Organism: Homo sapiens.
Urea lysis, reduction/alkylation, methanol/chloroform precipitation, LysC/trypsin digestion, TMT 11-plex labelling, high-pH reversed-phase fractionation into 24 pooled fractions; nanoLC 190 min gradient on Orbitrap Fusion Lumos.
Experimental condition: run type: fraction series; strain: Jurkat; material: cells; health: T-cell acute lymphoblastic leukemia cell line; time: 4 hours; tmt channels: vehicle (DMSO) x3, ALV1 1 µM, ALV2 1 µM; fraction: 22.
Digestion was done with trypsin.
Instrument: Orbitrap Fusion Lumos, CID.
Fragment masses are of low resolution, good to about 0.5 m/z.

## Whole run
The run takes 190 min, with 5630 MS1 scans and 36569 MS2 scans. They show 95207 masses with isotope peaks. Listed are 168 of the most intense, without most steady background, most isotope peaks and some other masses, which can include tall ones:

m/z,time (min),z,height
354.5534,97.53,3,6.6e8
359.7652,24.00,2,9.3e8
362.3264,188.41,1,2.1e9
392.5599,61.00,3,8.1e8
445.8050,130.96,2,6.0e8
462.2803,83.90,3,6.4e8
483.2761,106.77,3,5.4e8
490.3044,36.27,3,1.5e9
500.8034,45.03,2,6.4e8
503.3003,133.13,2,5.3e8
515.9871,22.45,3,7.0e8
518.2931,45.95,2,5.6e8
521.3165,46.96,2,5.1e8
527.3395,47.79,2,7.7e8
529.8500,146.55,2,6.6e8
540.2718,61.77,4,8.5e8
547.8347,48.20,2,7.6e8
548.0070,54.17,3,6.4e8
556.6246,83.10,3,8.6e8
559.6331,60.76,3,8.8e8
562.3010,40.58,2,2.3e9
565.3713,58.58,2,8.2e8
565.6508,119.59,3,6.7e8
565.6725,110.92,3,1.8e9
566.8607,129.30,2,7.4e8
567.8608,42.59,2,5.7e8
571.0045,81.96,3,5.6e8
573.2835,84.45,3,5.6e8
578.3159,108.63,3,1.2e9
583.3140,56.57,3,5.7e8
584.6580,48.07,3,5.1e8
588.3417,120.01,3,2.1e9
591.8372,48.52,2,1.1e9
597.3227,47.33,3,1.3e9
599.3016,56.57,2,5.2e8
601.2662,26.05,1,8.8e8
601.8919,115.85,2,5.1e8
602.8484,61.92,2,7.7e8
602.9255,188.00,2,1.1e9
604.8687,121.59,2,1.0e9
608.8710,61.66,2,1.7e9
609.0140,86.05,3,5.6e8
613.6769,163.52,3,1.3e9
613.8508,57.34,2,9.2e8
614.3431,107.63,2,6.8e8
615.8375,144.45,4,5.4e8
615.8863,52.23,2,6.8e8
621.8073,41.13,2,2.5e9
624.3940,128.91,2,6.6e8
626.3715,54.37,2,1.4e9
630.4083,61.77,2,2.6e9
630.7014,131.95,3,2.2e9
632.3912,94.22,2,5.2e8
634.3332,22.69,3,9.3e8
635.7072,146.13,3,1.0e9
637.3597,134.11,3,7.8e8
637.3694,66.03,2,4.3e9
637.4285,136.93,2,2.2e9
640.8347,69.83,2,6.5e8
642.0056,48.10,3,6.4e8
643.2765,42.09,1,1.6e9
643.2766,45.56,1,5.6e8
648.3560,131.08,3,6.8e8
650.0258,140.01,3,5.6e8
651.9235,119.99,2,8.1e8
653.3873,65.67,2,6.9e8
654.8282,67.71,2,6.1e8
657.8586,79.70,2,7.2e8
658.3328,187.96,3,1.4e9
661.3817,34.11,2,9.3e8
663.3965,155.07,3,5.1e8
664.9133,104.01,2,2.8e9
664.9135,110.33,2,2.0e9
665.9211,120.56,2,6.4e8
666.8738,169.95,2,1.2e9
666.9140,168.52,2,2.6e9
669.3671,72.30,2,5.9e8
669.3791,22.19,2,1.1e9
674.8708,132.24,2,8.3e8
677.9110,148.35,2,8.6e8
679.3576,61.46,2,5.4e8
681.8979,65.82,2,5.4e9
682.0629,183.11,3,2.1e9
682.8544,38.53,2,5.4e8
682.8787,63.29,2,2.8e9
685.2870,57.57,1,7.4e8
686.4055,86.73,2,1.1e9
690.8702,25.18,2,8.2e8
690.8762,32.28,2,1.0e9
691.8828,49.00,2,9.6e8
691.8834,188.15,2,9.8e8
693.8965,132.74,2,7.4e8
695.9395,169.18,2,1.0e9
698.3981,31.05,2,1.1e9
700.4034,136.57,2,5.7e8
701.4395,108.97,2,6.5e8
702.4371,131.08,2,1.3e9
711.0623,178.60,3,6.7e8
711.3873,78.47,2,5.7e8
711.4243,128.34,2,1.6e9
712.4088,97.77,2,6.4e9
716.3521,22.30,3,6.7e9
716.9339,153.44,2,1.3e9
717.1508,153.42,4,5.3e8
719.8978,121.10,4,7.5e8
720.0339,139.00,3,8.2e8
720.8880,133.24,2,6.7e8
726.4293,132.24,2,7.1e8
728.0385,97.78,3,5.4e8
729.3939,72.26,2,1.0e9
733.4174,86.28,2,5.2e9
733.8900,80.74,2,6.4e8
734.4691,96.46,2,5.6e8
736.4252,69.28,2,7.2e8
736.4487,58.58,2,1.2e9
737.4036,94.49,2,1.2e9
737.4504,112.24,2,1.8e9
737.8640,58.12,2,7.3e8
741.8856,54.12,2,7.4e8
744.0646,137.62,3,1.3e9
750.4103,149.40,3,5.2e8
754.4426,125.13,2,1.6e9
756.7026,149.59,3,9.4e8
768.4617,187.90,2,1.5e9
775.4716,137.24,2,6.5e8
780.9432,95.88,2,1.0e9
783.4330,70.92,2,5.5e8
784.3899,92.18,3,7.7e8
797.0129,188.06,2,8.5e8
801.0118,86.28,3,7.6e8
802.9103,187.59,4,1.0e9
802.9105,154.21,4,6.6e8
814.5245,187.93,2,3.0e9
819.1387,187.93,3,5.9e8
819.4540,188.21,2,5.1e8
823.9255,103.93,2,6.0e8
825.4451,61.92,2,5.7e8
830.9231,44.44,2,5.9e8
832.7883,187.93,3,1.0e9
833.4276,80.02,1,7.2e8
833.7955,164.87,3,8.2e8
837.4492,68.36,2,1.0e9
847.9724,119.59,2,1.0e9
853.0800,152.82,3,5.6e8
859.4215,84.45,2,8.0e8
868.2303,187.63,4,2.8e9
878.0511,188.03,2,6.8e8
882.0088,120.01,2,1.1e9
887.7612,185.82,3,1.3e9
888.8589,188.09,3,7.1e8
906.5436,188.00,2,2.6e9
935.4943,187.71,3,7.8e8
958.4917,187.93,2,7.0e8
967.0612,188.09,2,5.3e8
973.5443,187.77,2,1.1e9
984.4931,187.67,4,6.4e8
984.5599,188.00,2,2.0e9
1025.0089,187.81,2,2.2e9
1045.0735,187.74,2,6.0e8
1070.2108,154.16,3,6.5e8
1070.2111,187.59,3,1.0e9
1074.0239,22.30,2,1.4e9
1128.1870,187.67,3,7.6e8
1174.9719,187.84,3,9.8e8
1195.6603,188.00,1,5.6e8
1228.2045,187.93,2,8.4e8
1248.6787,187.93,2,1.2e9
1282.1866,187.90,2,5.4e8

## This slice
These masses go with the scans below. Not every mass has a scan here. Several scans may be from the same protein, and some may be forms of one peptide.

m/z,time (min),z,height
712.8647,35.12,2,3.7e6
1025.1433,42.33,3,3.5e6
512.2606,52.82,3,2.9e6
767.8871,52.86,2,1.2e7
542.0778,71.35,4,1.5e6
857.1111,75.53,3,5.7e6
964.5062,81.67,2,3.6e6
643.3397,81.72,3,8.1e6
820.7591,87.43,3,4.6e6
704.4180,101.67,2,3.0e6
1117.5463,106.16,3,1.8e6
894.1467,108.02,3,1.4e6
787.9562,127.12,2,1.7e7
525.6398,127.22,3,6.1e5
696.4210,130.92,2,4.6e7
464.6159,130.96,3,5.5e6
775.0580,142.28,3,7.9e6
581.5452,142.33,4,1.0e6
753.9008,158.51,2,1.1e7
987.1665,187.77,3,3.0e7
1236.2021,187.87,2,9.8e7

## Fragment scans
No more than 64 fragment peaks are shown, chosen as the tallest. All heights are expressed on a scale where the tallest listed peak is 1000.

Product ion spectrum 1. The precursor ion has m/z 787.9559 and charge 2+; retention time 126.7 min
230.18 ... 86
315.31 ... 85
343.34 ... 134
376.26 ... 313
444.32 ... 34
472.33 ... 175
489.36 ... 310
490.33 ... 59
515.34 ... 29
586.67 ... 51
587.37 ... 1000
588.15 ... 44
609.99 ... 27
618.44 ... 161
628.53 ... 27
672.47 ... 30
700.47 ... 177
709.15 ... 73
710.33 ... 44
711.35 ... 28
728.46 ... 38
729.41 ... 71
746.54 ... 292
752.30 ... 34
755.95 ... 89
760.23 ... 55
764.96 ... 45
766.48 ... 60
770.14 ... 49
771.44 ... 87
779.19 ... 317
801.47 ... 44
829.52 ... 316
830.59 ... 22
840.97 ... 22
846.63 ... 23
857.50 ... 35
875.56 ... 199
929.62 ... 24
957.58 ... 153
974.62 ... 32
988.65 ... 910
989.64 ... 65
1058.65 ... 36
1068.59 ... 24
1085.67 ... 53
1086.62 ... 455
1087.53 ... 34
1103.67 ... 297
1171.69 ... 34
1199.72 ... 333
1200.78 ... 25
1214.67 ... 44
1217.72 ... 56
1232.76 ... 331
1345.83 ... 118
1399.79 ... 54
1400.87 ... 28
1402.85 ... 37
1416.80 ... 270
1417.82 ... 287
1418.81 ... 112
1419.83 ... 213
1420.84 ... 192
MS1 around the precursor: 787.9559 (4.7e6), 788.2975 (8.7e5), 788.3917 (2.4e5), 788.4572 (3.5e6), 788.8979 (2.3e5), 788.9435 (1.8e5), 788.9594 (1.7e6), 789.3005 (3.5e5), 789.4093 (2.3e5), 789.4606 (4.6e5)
Sequence: (tmt)-IEDLEQEIK(tmt) (99%)
Ion assignments: 315.31 a1 | 343.34 b1 | 376.26 y1 | 444.32 a2 | 472.33 b2 | 489.36 y2 | 490.33 y2 iso1 | 587.37 b3 | 618.44 y3 | 672.47 a4 | 700.47 b4 | 728.46 y4-H2O | 729.41 y4-NH3 | 746.54 y4 | 779.19 parent-H2O++ | 801.47 a5 | 829.52 b5 | 830.59 b5 iso1 | 857.50 y5-H2O | 875.56 y5 | 929.62 a6 | 957.58 b6 | 988.65 y6 | 989.64 y6 iso1 | 1058.65 a7 | 1068.59 b7-H2O | 1085.67 y7-H2O | 1086.62 b7 | 1087.53 b7 iso1 | 1103.67 y7 | 1171.69 a8 | 1199.72 b8 | 1200.78 b8 iso1 | 1214.67 y8-H2O | 1232.76 y8

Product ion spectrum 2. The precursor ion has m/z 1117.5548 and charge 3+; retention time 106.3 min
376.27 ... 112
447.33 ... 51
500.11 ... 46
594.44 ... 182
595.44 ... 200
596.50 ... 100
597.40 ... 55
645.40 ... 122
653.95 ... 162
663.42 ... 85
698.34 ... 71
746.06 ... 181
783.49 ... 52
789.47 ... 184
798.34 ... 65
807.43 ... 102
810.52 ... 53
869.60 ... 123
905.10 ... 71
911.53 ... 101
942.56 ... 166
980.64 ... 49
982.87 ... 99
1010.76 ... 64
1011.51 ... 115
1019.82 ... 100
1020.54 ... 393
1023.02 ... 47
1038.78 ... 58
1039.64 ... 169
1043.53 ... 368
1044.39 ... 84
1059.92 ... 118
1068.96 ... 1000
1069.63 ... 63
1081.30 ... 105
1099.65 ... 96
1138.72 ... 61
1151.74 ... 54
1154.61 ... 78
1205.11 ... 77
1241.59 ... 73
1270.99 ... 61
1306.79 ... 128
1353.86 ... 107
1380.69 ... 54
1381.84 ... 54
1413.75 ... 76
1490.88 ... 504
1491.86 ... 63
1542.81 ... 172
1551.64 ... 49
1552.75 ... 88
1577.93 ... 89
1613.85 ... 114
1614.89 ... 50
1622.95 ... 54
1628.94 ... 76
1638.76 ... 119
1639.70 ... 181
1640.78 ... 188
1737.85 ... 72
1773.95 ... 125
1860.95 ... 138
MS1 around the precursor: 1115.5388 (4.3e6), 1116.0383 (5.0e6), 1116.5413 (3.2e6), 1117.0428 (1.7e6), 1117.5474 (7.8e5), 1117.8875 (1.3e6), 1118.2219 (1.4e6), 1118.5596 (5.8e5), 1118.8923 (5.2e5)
Sequence: (tmt)-NAETPAETPTTAEAC(cam)SPSPAVQTFSEAK(tmt) (99%)
Ion assignments: 376.27 y1 | 447.33 y2 | 645.40 b4 | 653.95 y10++ | 663.42 y4 | 746.06 y12++ | 789.47 y13++ | 807.43 b14++ | 810.52 y5 | 869.60 y14++ | 905.10 y15++ | 911.53 y6 | 942.56 b7 | 1023.02 b18++ | 1039.64 y7 | 1043.53 b8 | 1044.39 b8 iso1 | 1138.72 y8 | 1154.61 y20++ | 1205.11 y21++ | 1241.59 b10 | 1306.79 y10 | 1353.86 y24++ | 1413.75 b12 | 1490.88 y12 | 1491.86 y12 iso1 | 1542.81 b13 | 1577.93 y13 | 1613.85 b14 | 1614.89 b14 iso1 | 1737.85 y14 | 1773.95 b15 | 1860.95 b16

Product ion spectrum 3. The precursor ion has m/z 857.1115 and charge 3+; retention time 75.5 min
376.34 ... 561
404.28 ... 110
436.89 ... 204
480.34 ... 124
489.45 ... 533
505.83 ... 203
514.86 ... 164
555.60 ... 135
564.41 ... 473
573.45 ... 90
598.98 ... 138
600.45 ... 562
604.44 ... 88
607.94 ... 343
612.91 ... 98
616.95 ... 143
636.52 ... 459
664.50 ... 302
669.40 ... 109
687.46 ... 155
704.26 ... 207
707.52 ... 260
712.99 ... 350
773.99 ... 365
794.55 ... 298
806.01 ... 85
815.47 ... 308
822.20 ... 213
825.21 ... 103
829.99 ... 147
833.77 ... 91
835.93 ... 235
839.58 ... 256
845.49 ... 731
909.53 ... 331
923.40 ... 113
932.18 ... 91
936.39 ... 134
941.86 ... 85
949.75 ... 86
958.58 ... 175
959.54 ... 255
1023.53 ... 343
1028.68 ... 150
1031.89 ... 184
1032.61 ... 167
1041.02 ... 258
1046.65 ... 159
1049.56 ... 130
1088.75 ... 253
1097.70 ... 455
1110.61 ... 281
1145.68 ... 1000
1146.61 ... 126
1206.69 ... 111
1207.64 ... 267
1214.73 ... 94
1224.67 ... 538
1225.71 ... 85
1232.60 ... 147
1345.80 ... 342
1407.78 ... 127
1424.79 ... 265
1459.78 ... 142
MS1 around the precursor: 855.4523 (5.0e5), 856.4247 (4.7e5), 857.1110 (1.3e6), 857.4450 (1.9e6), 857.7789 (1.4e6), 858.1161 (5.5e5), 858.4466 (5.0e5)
Sequence: (tmt)-SSPVSQGSSVSLNSNDSAM(ox)LK(tmt) (99%)
Ion assignments: 376.34 y1 | 404.28 b2 | 489.45 y2 | 564.41 b10-H2O++ | 573.45 b10++ | 600.45 b4 | 607.94 b11-H2O++ | 612.91 y9++ | 616.95 b11++ | 636.52 y3 | 664.50 b12-H2O++ | 669.40 y10++ or b5-H2O | 687.46 b5 | 707.52 y4 | 712.99 y11++ | 773.99 b14++ | 794.55 y5 | 806.01 y13++ | 815.47 b6 | 822.20 b15-H2O++ | 909.53 y6 | 932.18 b17++ | 958.58 b18-H2O++ | 959.54 b8 | 1023.53 y7 | 1028.68 b9-H2O | 1041.02 b19++ | 1046.65 b9 | 1088.75 b20-H2O++ | 1097.70 b20++ | 1110.61 y8 | 1145.68 b10 | 1146.61 b10 iso1 | 1206.69 y9-H2O | 1207.64 y9-NH3 | 1224.67 y9 | 1225.71 y9 iso1 | 1232.60 b11 | 1345.80 b12 | 1407.78 y11-NH3 | 1424.79 y11 | 1459.78 b13

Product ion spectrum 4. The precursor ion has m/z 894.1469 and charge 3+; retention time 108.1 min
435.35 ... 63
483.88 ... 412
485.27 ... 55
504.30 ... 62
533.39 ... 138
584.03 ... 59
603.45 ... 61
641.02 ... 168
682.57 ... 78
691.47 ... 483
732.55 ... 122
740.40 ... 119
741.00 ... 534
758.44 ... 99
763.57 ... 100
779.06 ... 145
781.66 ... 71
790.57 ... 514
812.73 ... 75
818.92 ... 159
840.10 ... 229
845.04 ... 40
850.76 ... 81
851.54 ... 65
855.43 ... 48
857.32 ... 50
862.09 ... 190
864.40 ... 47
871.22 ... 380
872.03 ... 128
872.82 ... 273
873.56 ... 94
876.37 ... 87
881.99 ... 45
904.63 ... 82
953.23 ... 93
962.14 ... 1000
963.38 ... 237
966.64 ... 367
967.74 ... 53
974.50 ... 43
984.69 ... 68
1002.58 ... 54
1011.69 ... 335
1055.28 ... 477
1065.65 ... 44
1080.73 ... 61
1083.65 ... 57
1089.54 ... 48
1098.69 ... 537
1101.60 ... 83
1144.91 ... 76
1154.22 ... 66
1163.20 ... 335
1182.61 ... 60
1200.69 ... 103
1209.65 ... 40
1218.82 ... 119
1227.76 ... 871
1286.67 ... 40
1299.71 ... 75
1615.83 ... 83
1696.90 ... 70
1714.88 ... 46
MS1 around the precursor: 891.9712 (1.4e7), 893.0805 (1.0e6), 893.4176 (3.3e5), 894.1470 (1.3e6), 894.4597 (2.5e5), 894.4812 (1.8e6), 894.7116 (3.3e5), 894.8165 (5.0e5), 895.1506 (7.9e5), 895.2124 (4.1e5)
Sequence: LIEESSVDEVVVTNTVPHEVQK(tmt) (99%)
Ion assignments: 435.35 y5++ | 483.88 y6++ | 485.27 b4 | 504.30 y2 | 533.39 y7++ | 584.03 y8++ | 603.45 y3 | 641.02 y9++ | 691.47 y10++ | 732.55 y4 | 740.40 b7-H2O | 741.00 y11++ | 758.44 b7 | 781.66 y12-H2O++ | 790.57 y12++ | 818.92 y20+++ | 840.10 y13++ | 850.76 y21-H2O+++ | 855.43 b8-H2O | 873.56 b8 | 904.63 y14++ | 953.23 y15-H2O++ | 962.14 y15++ | 966.64 y6 | 967.74 y6 iso1 | 974.50 a9 | 1002.58 b9 | 1011.69 y16++ | 1055.28 y17++ | 1065.65 y7 | 1083.65 b10-H2O | 1098.69 y18++ | 1101.60 b10 | 1154.22 y19-H2O++ | 1163.20 y19++ | 1182.61 b11-H2O | 1200.69 b11 | 1218.82 y20-H2O++ | 1227.76 y20++ | 1299.71 b12 | 1615.83 b15 | 1696.90 b16-H2O | 1714.88 b16

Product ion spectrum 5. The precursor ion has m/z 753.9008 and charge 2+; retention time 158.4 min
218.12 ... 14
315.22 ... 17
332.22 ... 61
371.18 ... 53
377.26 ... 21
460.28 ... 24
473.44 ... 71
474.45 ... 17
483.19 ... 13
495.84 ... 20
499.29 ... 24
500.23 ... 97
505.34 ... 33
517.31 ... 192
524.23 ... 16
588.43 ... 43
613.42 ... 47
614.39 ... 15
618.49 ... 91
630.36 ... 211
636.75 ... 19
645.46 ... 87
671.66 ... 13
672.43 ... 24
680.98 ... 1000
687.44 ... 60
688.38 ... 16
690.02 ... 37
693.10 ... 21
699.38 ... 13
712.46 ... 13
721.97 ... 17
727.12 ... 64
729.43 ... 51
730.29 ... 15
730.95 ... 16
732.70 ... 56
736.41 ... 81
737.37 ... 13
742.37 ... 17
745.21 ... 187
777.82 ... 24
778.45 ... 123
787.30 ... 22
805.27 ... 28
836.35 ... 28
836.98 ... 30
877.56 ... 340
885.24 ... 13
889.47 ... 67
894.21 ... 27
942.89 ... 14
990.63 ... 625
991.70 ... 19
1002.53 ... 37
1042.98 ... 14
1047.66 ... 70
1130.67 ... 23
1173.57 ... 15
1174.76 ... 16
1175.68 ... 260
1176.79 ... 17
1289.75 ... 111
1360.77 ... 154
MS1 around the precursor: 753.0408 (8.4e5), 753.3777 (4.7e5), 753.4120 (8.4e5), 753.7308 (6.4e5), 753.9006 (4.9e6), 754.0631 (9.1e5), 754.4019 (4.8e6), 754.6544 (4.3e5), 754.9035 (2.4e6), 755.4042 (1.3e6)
Sequence: (tmt)-FQLC(cam)VLGQNAQ (99%)
Ion assignments: 218.12 y2 | 332.22 y3 | 377.26 b1 | 460.28 y4 | 499.29 y5-H2O | 500.23 y5-NH3 | 505.34 b2 | 517.31 y5 | 613.42 y6-NH3 | 614.39 y6-NH3 iso1 | 618.49 b3 | 630.36 y6 | 729.43 y7 | 730.29 y7 iso1 | 745.21 parent-H2O++ | 778.45 b4 | 877.56 b5 | 889.47 y8 | 990.63 b6 | 991.70 b6 iso1 | 1002.53 y9 | 1047.66 b7 | 1130.67 y10 | 1175.68 b8 | 1176.79 b8 iso1 | 1289.75 b9 | 1360.77 b10

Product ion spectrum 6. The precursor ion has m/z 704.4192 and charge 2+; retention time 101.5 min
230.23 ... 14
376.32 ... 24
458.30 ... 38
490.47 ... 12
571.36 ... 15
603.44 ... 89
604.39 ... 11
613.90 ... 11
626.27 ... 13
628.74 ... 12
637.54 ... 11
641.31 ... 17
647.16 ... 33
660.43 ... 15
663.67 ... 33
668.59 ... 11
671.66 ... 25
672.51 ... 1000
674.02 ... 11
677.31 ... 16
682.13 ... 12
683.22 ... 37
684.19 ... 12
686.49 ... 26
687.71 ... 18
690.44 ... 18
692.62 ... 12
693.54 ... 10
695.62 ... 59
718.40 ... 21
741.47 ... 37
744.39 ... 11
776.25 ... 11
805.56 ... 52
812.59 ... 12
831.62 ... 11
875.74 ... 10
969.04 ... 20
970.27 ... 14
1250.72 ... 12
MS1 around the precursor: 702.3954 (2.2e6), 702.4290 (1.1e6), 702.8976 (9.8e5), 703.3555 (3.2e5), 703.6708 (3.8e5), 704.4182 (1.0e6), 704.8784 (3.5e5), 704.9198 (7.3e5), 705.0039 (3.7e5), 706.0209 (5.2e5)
Sequence: (tmt)-SM(ox)LLDLNK(tmt) (99%)
Ion assignments: 376.32 y1 | 603.44 y3 | 604.39 y3 iso1 | 672.51 b4-H2O | 690.44 b4 | 695.62 parent-H2O++ | 718.40 y4 | 805.56 b5

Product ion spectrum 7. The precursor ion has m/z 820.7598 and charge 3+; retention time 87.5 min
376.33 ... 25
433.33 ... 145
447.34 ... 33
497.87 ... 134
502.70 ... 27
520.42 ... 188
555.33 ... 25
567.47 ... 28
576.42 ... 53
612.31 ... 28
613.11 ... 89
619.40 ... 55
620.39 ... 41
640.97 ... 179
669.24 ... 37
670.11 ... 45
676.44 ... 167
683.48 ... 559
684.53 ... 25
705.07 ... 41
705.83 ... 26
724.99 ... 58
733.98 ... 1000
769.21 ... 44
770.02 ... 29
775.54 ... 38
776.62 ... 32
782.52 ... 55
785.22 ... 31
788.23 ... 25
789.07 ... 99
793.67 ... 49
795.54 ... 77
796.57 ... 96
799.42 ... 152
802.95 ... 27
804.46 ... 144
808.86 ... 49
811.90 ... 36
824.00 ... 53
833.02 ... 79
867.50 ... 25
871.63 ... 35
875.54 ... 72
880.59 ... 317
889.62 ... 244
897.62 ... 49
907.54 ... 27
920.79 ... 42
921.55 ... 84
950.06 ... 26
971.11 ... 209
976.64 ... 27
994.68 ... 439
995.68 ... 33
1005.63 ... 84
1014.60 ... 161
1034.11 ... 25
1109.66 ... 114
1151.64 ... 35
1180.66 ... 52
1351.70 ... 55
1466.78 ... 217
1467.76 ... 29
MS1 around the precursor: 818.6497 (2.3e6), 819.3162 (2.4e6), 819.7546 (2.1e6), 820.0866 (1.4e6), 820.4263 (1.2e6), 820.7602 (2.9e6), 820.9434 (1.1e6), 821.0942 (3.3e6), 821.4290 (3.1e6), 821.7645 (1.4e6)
Sequence: (tmt)-THSVN(-nh3)GITEEADPTIYSGK(tmt) (50%) / another sequence or form (50%)
Ion assignments: 376.33 y1 | 433.33 y2 | 497.87 y7++ | 520.42 y3 | 555.33 b3 | 576.42 b9++ | 640.97 b10++ | 676.44 b11++ | 683.48 y4 | 684.53 y4 iso1 | 733.98 b12++ | 782.52 b13++ | 796.57 y5 | 824.00 b14-H2O++ | 833.02 b14++ | 880.59 b15-H2O++ or y6-NH3 | 889.62 b15++ | 897.62 y6 | 921.55 b7 | 971.11 b16++ | 976.64 y7-H2O | 994.68 y7 | 995.68 y7 iso1 | 1005.63 b8-NH3 or b17-H2O++ | 1014.60 b17++ | 1034.11 b18-H2O++ | 1109.66 y8 | 1151.64 b9 | 1180.66 y9 | 1351.70 b11 | 1466.78 b12 | 1467.76 b12 iso1

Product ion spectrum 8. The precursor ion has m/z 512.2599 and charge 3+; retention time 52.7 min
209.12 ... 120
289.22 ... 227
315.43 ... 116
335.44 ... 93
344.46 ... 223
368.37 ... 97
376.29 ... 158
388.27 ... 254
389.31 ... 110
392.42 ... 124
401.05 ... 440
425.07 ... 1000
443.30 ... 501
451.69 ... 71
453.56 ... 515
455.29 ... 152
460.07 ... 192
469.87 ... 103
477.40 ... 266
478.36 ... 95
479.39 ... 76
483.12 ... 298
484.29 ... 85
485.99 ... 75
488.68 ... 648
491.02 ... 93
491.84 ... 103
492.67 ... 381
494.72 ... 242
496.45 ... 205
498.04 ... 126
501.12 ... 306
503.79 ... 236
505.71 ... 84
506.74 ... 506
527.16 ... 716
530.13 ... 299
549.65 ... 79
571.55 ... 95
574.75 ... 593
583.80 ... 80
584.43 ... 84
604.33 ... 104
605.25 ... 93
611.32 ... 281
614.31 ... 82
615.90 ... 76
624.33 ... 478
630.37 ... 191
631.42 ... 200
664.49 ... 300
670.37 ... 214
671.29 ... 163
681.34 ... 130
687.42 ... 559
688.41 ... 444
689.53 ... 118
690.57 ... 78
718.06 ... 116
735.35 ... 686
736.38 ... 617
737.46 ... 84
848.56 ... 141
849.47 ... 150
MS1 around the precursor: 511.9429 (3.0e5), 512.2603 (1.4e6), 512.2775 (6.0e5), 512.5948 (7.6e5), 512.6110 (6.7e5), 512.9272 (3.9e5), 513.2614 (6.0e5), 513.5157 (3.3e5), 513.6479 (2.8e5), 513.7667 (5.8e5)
Sequence: (tmt)-MDAGMIGNQVNR (99%)
Ion assignments: 289.22 y2 | 344.46 y6++ | 388.27 y3 | 401.05 y7++ | 425.07 b6++ | 453.56 b7++ | 485.99 y9-H2O++ | 494.72 y9++ | 574.75 b9++ | 604.33 b4 | 630.37 y5 | 687.42 y6 | 735.35 b5 | 848.56 b6

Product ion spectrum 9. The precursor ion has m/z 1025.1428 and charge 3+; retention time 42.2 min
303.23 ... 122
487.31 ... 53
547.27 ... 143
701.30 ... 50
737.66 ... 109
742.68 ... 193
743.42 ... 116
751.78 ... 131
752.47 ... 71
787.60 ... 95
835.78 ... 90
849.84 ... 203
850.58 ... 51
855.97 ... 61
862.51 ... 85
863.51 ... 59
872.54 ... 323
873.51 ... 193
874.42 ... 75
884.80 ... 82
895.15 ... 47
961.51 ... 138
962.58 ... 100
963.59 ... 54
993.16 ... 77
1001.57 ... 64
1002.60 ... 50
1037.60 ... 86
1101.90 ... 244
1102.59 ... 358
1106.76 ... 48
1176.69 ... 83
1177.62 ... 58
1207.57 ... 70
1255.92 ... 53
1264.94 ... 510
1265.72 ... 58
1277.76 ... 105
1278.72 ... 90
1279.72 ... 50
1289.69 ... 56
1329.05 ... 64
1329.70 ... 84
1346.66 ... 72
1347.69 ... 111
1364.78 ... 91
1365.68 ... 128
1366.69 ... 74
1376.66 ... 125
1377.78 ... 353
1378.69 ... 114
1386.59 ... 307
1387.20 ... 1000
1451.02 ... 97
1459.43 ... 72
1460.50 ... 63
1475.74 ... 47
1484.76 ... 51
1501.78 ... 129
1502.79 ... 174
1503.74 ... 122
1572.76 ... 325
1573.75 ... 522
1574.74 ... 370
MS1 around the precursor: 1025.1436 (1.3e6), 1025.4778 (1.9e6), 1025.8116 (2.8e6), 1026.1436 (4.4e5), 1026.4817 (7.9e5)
Sequence: (tmt)-SGLSC(cam)QVGSATSHPVSC(cam)QEPIDEDQR (99%)
Ion assignments: 303.23 y2 | 487.31 b3 | 547.27 y4 | 742.68 b13-H2O++ | 751.78 b13++ | 849.84 b15++ | 862.51 b6 | 863.51 b6 iso1 | 872.54 y7 | 873.51 y7 iso1 | 961.51 b7 | 962.58 b7 iso1 | 1101.90 b19++ | 1106.76 y20++ | 1176.69 b10 | 1177.62 b10 iso1 | 1277.76 b11 | 1278.72 b11 iso1 | 1289.69 y10 | 1346.66 b12-H2O | 1347.69 b12-NH3 | 1364.78 b12 | 1376.66 y11 | 1386.59 b24++ | 1475.74 y12 | 1484.76 b13-NH3 | 1501.78 b13 | 1572.76 y13

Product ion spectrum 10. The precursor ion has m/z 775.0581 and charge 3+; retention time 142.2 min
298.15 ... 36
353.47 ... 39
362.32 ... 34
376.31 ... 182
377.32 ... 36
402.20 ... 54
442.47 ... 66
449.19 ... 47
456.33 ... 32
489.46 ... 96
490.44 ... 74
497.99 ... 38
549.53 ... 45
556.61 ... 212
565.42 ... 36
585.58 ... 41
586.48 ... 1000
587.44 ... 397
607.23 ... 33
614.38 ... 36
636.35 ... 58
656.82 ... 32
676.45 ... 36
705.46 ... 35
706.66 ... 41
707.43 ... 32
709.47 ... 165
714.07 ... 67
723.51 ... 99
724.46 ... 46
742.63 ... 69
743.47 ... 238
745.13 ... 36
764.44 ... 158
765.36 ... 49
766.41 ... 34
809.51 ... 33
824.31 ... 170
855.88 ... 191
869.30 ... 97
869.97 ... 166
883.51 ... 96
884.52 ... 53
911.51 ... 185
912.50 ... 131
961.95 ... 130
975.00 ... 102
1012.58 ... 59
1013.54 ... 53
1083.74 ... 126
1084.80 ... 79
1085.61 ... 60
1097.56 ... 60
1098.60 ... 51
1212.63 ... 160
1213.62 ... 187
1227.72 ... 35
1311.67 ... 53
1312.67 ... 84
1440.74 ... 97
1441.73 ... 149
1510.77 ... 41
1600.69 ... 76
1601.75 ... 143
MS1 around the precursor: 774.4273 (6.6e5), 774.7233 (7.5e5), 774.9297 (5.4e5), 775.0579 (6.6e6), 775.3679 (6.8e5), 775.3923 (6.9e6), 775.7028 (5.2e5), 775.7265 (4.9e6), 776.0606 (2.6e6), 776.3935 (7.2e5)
Sequence: (tmt)-GDYAQFWDVEC(cam)HPLK(tmt) (99%)
Ion assignments: 362.32 y4++ | 376.31 y1 | 377.32 y1 iso1 | 402.20 b2 | 442.47 y5++ | 489.46 y2 | 549.53 b7++ | 556.61 y7++ | 565.42 b3 | 586.48 y3 | 587.44 y3 iso1 | 636.35 b4 | 705.46 y4-H2O | 723.51 y4 | 724.46 y4 iso1 | 764.44 b5 | 765.36 b5 iso1 | 869.30 b12++ | 883.51 y5 or a6 | 911.51 b6 | 912.50 b6 iso1 | 961.95 y13++ | 1012.58 y6 | 1097.56 b7 | 1098.60 b7 iso1 | 1212.63 b8 | 1311.67 b9 | 1440.74 b10 | 1600.69 b11

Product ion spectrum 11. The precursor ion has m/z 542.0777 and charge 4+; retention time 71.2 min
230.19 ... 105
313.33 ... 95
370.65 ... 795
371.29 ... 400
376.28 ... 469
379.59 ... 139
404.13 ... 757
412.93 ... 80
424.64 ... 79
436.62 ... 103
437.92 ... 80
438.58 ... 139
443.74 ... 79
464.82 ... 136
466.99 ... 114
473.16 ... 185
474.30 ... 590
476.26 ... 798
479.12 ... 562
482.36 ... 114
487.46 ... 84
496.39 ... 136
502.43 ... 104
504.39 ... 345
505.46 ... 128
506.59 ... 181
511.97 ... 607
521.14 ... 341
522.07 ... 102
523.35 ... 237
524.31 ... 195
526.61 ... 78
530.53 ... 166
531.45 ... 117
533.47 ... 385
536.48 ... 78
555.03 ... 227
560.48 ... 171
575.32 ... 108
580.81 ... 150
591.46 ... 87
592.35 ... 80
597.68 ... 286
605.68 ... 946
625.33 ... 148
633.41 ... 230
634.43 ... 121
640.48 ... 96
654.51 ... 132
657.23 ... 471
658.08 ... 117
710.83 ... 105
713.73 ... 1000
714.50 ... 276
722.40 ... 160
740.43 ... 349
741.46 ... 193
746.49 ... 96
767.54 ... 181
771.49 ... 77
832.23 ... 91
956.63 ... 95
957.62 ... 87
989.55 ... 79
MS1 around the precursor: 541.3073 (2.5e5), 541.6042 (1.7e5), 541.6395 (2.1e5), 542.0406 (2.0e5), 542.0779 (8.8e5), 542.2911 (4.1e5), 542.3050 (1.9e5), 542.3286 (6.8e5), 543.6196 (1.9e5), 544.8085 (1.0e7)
Sequence: (tmt)-EHENLK(tmt)PLLEQK(tmt) (99%)
Ion assignments: 313.33 b3++ | 370.65 b4++ | 376.28 y1 | 404.13 b6+++ | 474.30 b8+++ | 479.12 y6++ | 496.39 b2 | 504.39 y2 | 505.46 y2 iso1 | 511.97 b9+++ | 605.68 b6++ | 625.33 b3 | 633.41 y3 | 634.43 y3 iso1 | 657.23 y7++ | 710.83 b8++ | 713.73 y8++ | 722.40 b4-NH3 | 746.49 y4 | 771.49 y9++ | 956.63 y6

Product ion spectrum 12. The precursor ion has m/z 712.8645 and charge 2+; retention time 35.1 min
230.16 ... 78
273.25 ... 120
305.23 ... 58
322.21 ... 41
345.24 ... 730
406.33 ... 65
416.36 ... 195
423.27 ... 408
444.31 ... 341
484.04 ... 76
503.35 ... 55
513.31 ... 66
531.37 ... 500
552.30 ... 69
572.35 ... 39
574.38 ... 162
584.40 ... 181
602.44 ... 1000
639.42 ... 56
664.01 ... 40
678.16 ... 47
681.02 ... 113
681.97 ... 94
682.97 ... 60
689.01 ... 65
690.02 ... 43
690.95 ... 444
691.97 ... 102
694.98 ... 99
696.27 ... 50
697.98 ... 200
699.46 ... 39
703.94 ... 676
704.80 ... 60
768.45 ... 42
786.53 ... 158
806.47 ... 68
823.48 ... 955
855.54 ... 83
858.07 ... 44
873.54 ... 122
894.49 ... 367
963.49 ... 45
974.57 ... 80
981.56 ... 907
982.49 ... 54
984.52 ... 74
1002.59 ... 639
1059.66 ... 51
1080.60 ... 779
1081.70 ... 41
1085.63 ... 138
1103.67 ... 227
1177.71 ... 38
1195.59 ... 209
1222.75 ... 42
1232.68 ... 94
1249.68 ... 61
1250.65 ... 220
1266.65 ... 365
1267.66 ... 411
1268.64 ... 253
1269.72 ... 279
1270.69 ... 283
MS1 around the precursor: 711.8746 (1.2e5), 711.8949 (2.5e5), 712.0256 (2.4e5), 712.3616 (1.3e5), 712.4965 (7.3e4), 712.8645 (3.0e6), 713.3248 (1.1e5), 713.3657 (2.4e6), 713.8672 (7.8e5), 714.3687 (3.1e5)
Sequence: (tmt)-DVSAPSSETFR (99%)
Ion assignments: 305.23 y2-NH3 | 322.21 y2 | 345.24 b1 | 406.33 y3-NH3 | 416.36 a2 | 423.27 y3 | 444.31 b2 | 503.35 a3 | 513.31 b3-H2O | 531.37 b3 | 552.30 y4 | 574.38 a4 | 584.40 b4-H2O | 602.44 b4 | 639.42 y5 | 699.46 b5 | 703.94 parent-H2O++ | 768.45 b6-H2O | 786.53 b6 | 806.47 y7-NH3 | 823.48 y7 | 855.54 b7-H2O | 873.54 b7 | 894.49 y8 | 963.49 y9-H2O | 974.57 a8 | 981.56 y9 | 982.49 y9 iso1 | 984.52 b8-H2O | 1002.59 b8 | 1080.60 y10 | 1081.70 y10 iso1 | 1085.63 b9-H2O | 1103.67 b9 | 1222.75 a10 | 1232.68 b10-H2O | 1250.65 b10

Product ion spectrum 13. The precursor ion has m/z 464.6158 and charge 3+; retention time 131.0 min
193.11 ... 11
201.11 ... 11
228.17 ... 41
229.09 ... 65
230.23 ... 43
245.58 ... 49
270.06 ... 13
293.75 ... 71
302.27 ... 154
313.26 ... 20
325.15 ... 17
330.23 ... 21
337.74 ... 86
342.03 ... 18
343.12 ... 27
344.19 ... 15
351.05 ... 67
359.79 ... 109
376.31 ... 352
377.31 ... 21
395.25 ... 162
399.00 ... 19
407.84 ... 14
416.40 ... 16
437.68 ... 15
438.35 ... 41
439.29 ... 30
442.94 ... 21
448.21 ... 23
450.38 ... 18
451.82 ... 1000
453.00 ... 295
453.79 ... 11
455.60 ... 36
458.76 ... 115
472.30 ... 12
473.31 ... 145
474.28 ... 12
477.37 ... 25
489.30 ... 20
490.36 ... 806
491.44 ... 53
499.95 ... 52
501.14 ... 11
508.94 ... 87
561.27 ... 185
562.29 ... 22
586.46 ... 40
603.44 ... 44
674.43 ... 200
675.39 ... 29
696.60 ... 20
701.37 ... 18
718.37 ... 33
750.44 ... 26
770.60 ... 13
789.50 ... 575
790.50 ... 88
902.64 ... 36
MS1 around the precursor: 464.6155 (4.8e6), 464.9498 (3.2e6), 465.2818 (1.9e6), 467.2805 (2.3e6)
Compared with scan 6, this peptide measures about 16.00 Da lighter. Recurring here: that scan's y1, y3 and y4. Moved by the same mass: that scan's b4 to 674.43, b5 to 789.50.
Sequence: (tmt)-SMLLDLNK(tmt) (99%)
Ion assignments: 302.27 y3++ | 337.74 b4++ | 359.79 y4++ | 376.31 y1 | 377.31 y1 iso1 | 395.25 b5++ | 442.94 b6-H2O++ | 448.21 b2 | 451.82 b6++ | 458.76 parent-H2O+++ | 490.36 y2 | 491.44 y2 iso1 | 499.95 b7-H2O++ | 508.94 b7++ | 561.27 b3 | 562.29 b3 iso1 | 586.46 y3-NH3 | 603.44 y3 | 674.43 b4 | 675.39 b4 iso1 | 718.37 y4 | 789.50 b5 | 790.50 b5 iso1 | 902.64 b6

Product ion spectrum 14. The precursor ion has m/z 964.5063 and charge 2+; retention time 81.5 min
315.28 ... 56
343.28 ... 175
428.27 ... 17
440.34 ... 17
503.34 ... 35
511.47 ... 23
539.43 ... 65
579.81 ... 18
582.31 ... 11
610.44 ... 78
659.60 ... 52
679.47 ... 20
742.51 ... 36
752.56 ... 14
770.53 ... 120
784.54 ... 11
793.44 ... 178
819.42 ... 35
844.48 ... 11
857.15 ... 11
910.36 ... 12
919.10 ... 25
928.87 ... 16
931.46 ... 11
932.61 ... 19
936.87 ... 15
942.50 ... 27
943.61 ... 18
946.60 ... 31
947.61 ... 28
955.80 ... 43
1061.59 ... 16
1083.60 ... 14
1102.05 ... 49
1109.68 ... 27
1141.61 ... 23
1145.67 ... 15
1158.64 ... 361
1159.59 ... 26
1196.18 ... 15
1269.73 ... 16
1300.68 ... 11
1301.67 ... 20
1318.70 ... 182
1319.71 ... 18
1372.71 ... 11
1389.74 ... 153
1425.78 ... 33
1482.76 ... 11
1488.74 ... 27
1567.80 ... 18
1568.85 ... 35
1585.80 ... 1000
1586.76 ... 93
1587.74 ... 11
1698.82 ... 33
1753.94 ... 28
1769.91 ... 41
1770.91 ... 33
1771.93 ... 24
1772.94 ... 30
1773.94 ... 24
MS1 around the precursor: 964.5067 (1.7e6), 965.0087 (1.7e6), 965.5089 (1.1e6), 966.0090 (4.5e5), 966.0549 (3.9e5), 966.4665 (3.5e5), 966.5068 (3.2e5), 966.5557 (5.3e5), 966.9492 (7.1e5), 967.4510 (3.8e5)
Sequence: (tmt)-LPVAC(cam)PNQC(cam)GVGTVAR (99%)
Ion assignments: 315.28 a1 | 343.28 b1 | 440.34 b2 | 503.34 y5 | 511.47 a3 | 539.43 b3 | 610.44 b4 | 659.60 y7 | 742.51 a5 | 770.53 b5 | 793.44 y15++ | 819.42 y8 | 955.80 parent-H2O++ | 1109.68 b8 | 1141.61 y11-NH3 | 1158.64 y11 | 1159.59 y11 iso1 | 1269.73 b9 | 1300.68 y12-H2O | 1301.67 y12-NH3 | 1318.70 y12 | 1319.71 y12 iso1 | 1389.74 y13 | 1425.78 b11 | 1482.76 b12 | 1488.74 y14 | 1567.80 y15-H2O | 1568.85 y15-NH3 | 1585.80 y15 | 1586.76 y15 iso1 | 1753.94 b15

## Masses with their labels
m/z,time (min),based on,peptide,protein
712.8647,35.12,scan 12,(tmt)-DVSAPSSETFR,ZBTB40
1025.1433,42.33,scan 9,(tmt)-SGLSC(cam)QVGSATSHPVSC(cam)QEPIDEDQR,CEP192
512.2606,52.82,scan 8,(tmt)-MDAGMIGNQVNR,NAA35
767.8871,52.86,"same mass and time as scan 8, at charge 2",(tmt)-MDAGMIGNQVNR,NAA35
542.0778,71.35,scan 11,(tmt)-EHENLK(tmt)PLLEQK(tmt),GCC2
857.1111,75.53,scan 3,(tmt)-SSPVSQGSSVSLNSNDSAM(ox)LK(tmt),SIPA1L1
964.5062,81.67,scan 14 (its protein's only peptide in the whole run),(tmt)-LPVAC(cam)PNQC(cam)GVGTVAR,TRAF4 (rests on one peptide)
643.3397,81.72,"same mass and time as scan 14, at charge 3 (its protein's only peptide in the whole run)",(tmt)-LPVAC(cam)PNQC(cam)GVGTVAR,TRAF4 (rests on one peptide)
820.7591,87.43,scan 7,(tmt)-THSVN(-nh3)GITEEADPTIYSGK(tmt) (only a guess),"CSDE1, if the peptide is right"
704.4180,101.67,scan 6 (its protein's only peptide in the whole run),(tmt)-SM(ox)LLDLNK(tmt),C19orf47 (rests on one peptide)
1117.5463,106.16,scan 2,(tmt)-NAETPAETPTTAEAC(cam)SPSPAVQTFSEAK(tmt),ZBTB40
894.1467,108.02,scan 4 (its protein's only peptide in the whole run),LIEESSVDEVVVTNTVPHEVQK(tmt),PRPSAP1 (rests on one peptide)
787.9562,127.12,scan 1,(tmt)-IEDLEQEIK(tmt),GCC2
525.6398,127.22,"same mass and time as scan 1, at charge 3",(tmt)-IEDLEQEIK(tmt),GCC2
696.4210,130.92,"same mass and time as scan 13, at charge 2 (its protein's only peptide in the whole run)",(tmt)-SMLLDLNK(tmt),C19orf47 (rests on one peptide)
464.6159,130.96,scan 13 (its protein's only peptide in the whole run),(tmt)-SMLLDLNK(tmt),C19orf47 (rests on one peptide)
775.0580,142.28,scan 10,(tmt)-GDYAQFWDVEC(cam)HPLK(tmt),CEP192
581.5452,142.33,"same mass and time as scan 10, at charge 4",(tmt)-GDYAQFWDVEC(cam)HPLK(tmt),CEP192
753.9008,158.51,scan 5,(tmt)-FQLC(cam)VLGQNAQ,CSDE1
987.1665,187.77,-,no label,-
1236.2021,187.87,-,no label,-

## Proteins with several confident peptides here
- Scans 1 and 11: 2 peptides of GRIP and coiled-coil domain-containing protein 2 (GCC2, Q8IWJ2). These scans cover residues 905-916 and 1183-1191 of its 1684 residues.
- Scans 2 and 12: 2 peptides of Zinc finger and BTB domain-containing protein 40 (ZBTB40, Q9NUA8). These scans cover residues 128-138 and 199-226 of its 1239 residues.
- Scans 9 and 10: 2 peptides of Centrosomal protein of 192 kDa (CEP192, Q8TEP8). These scans cover residues 1173-1198 and 2360-2374 of its 2537 residues.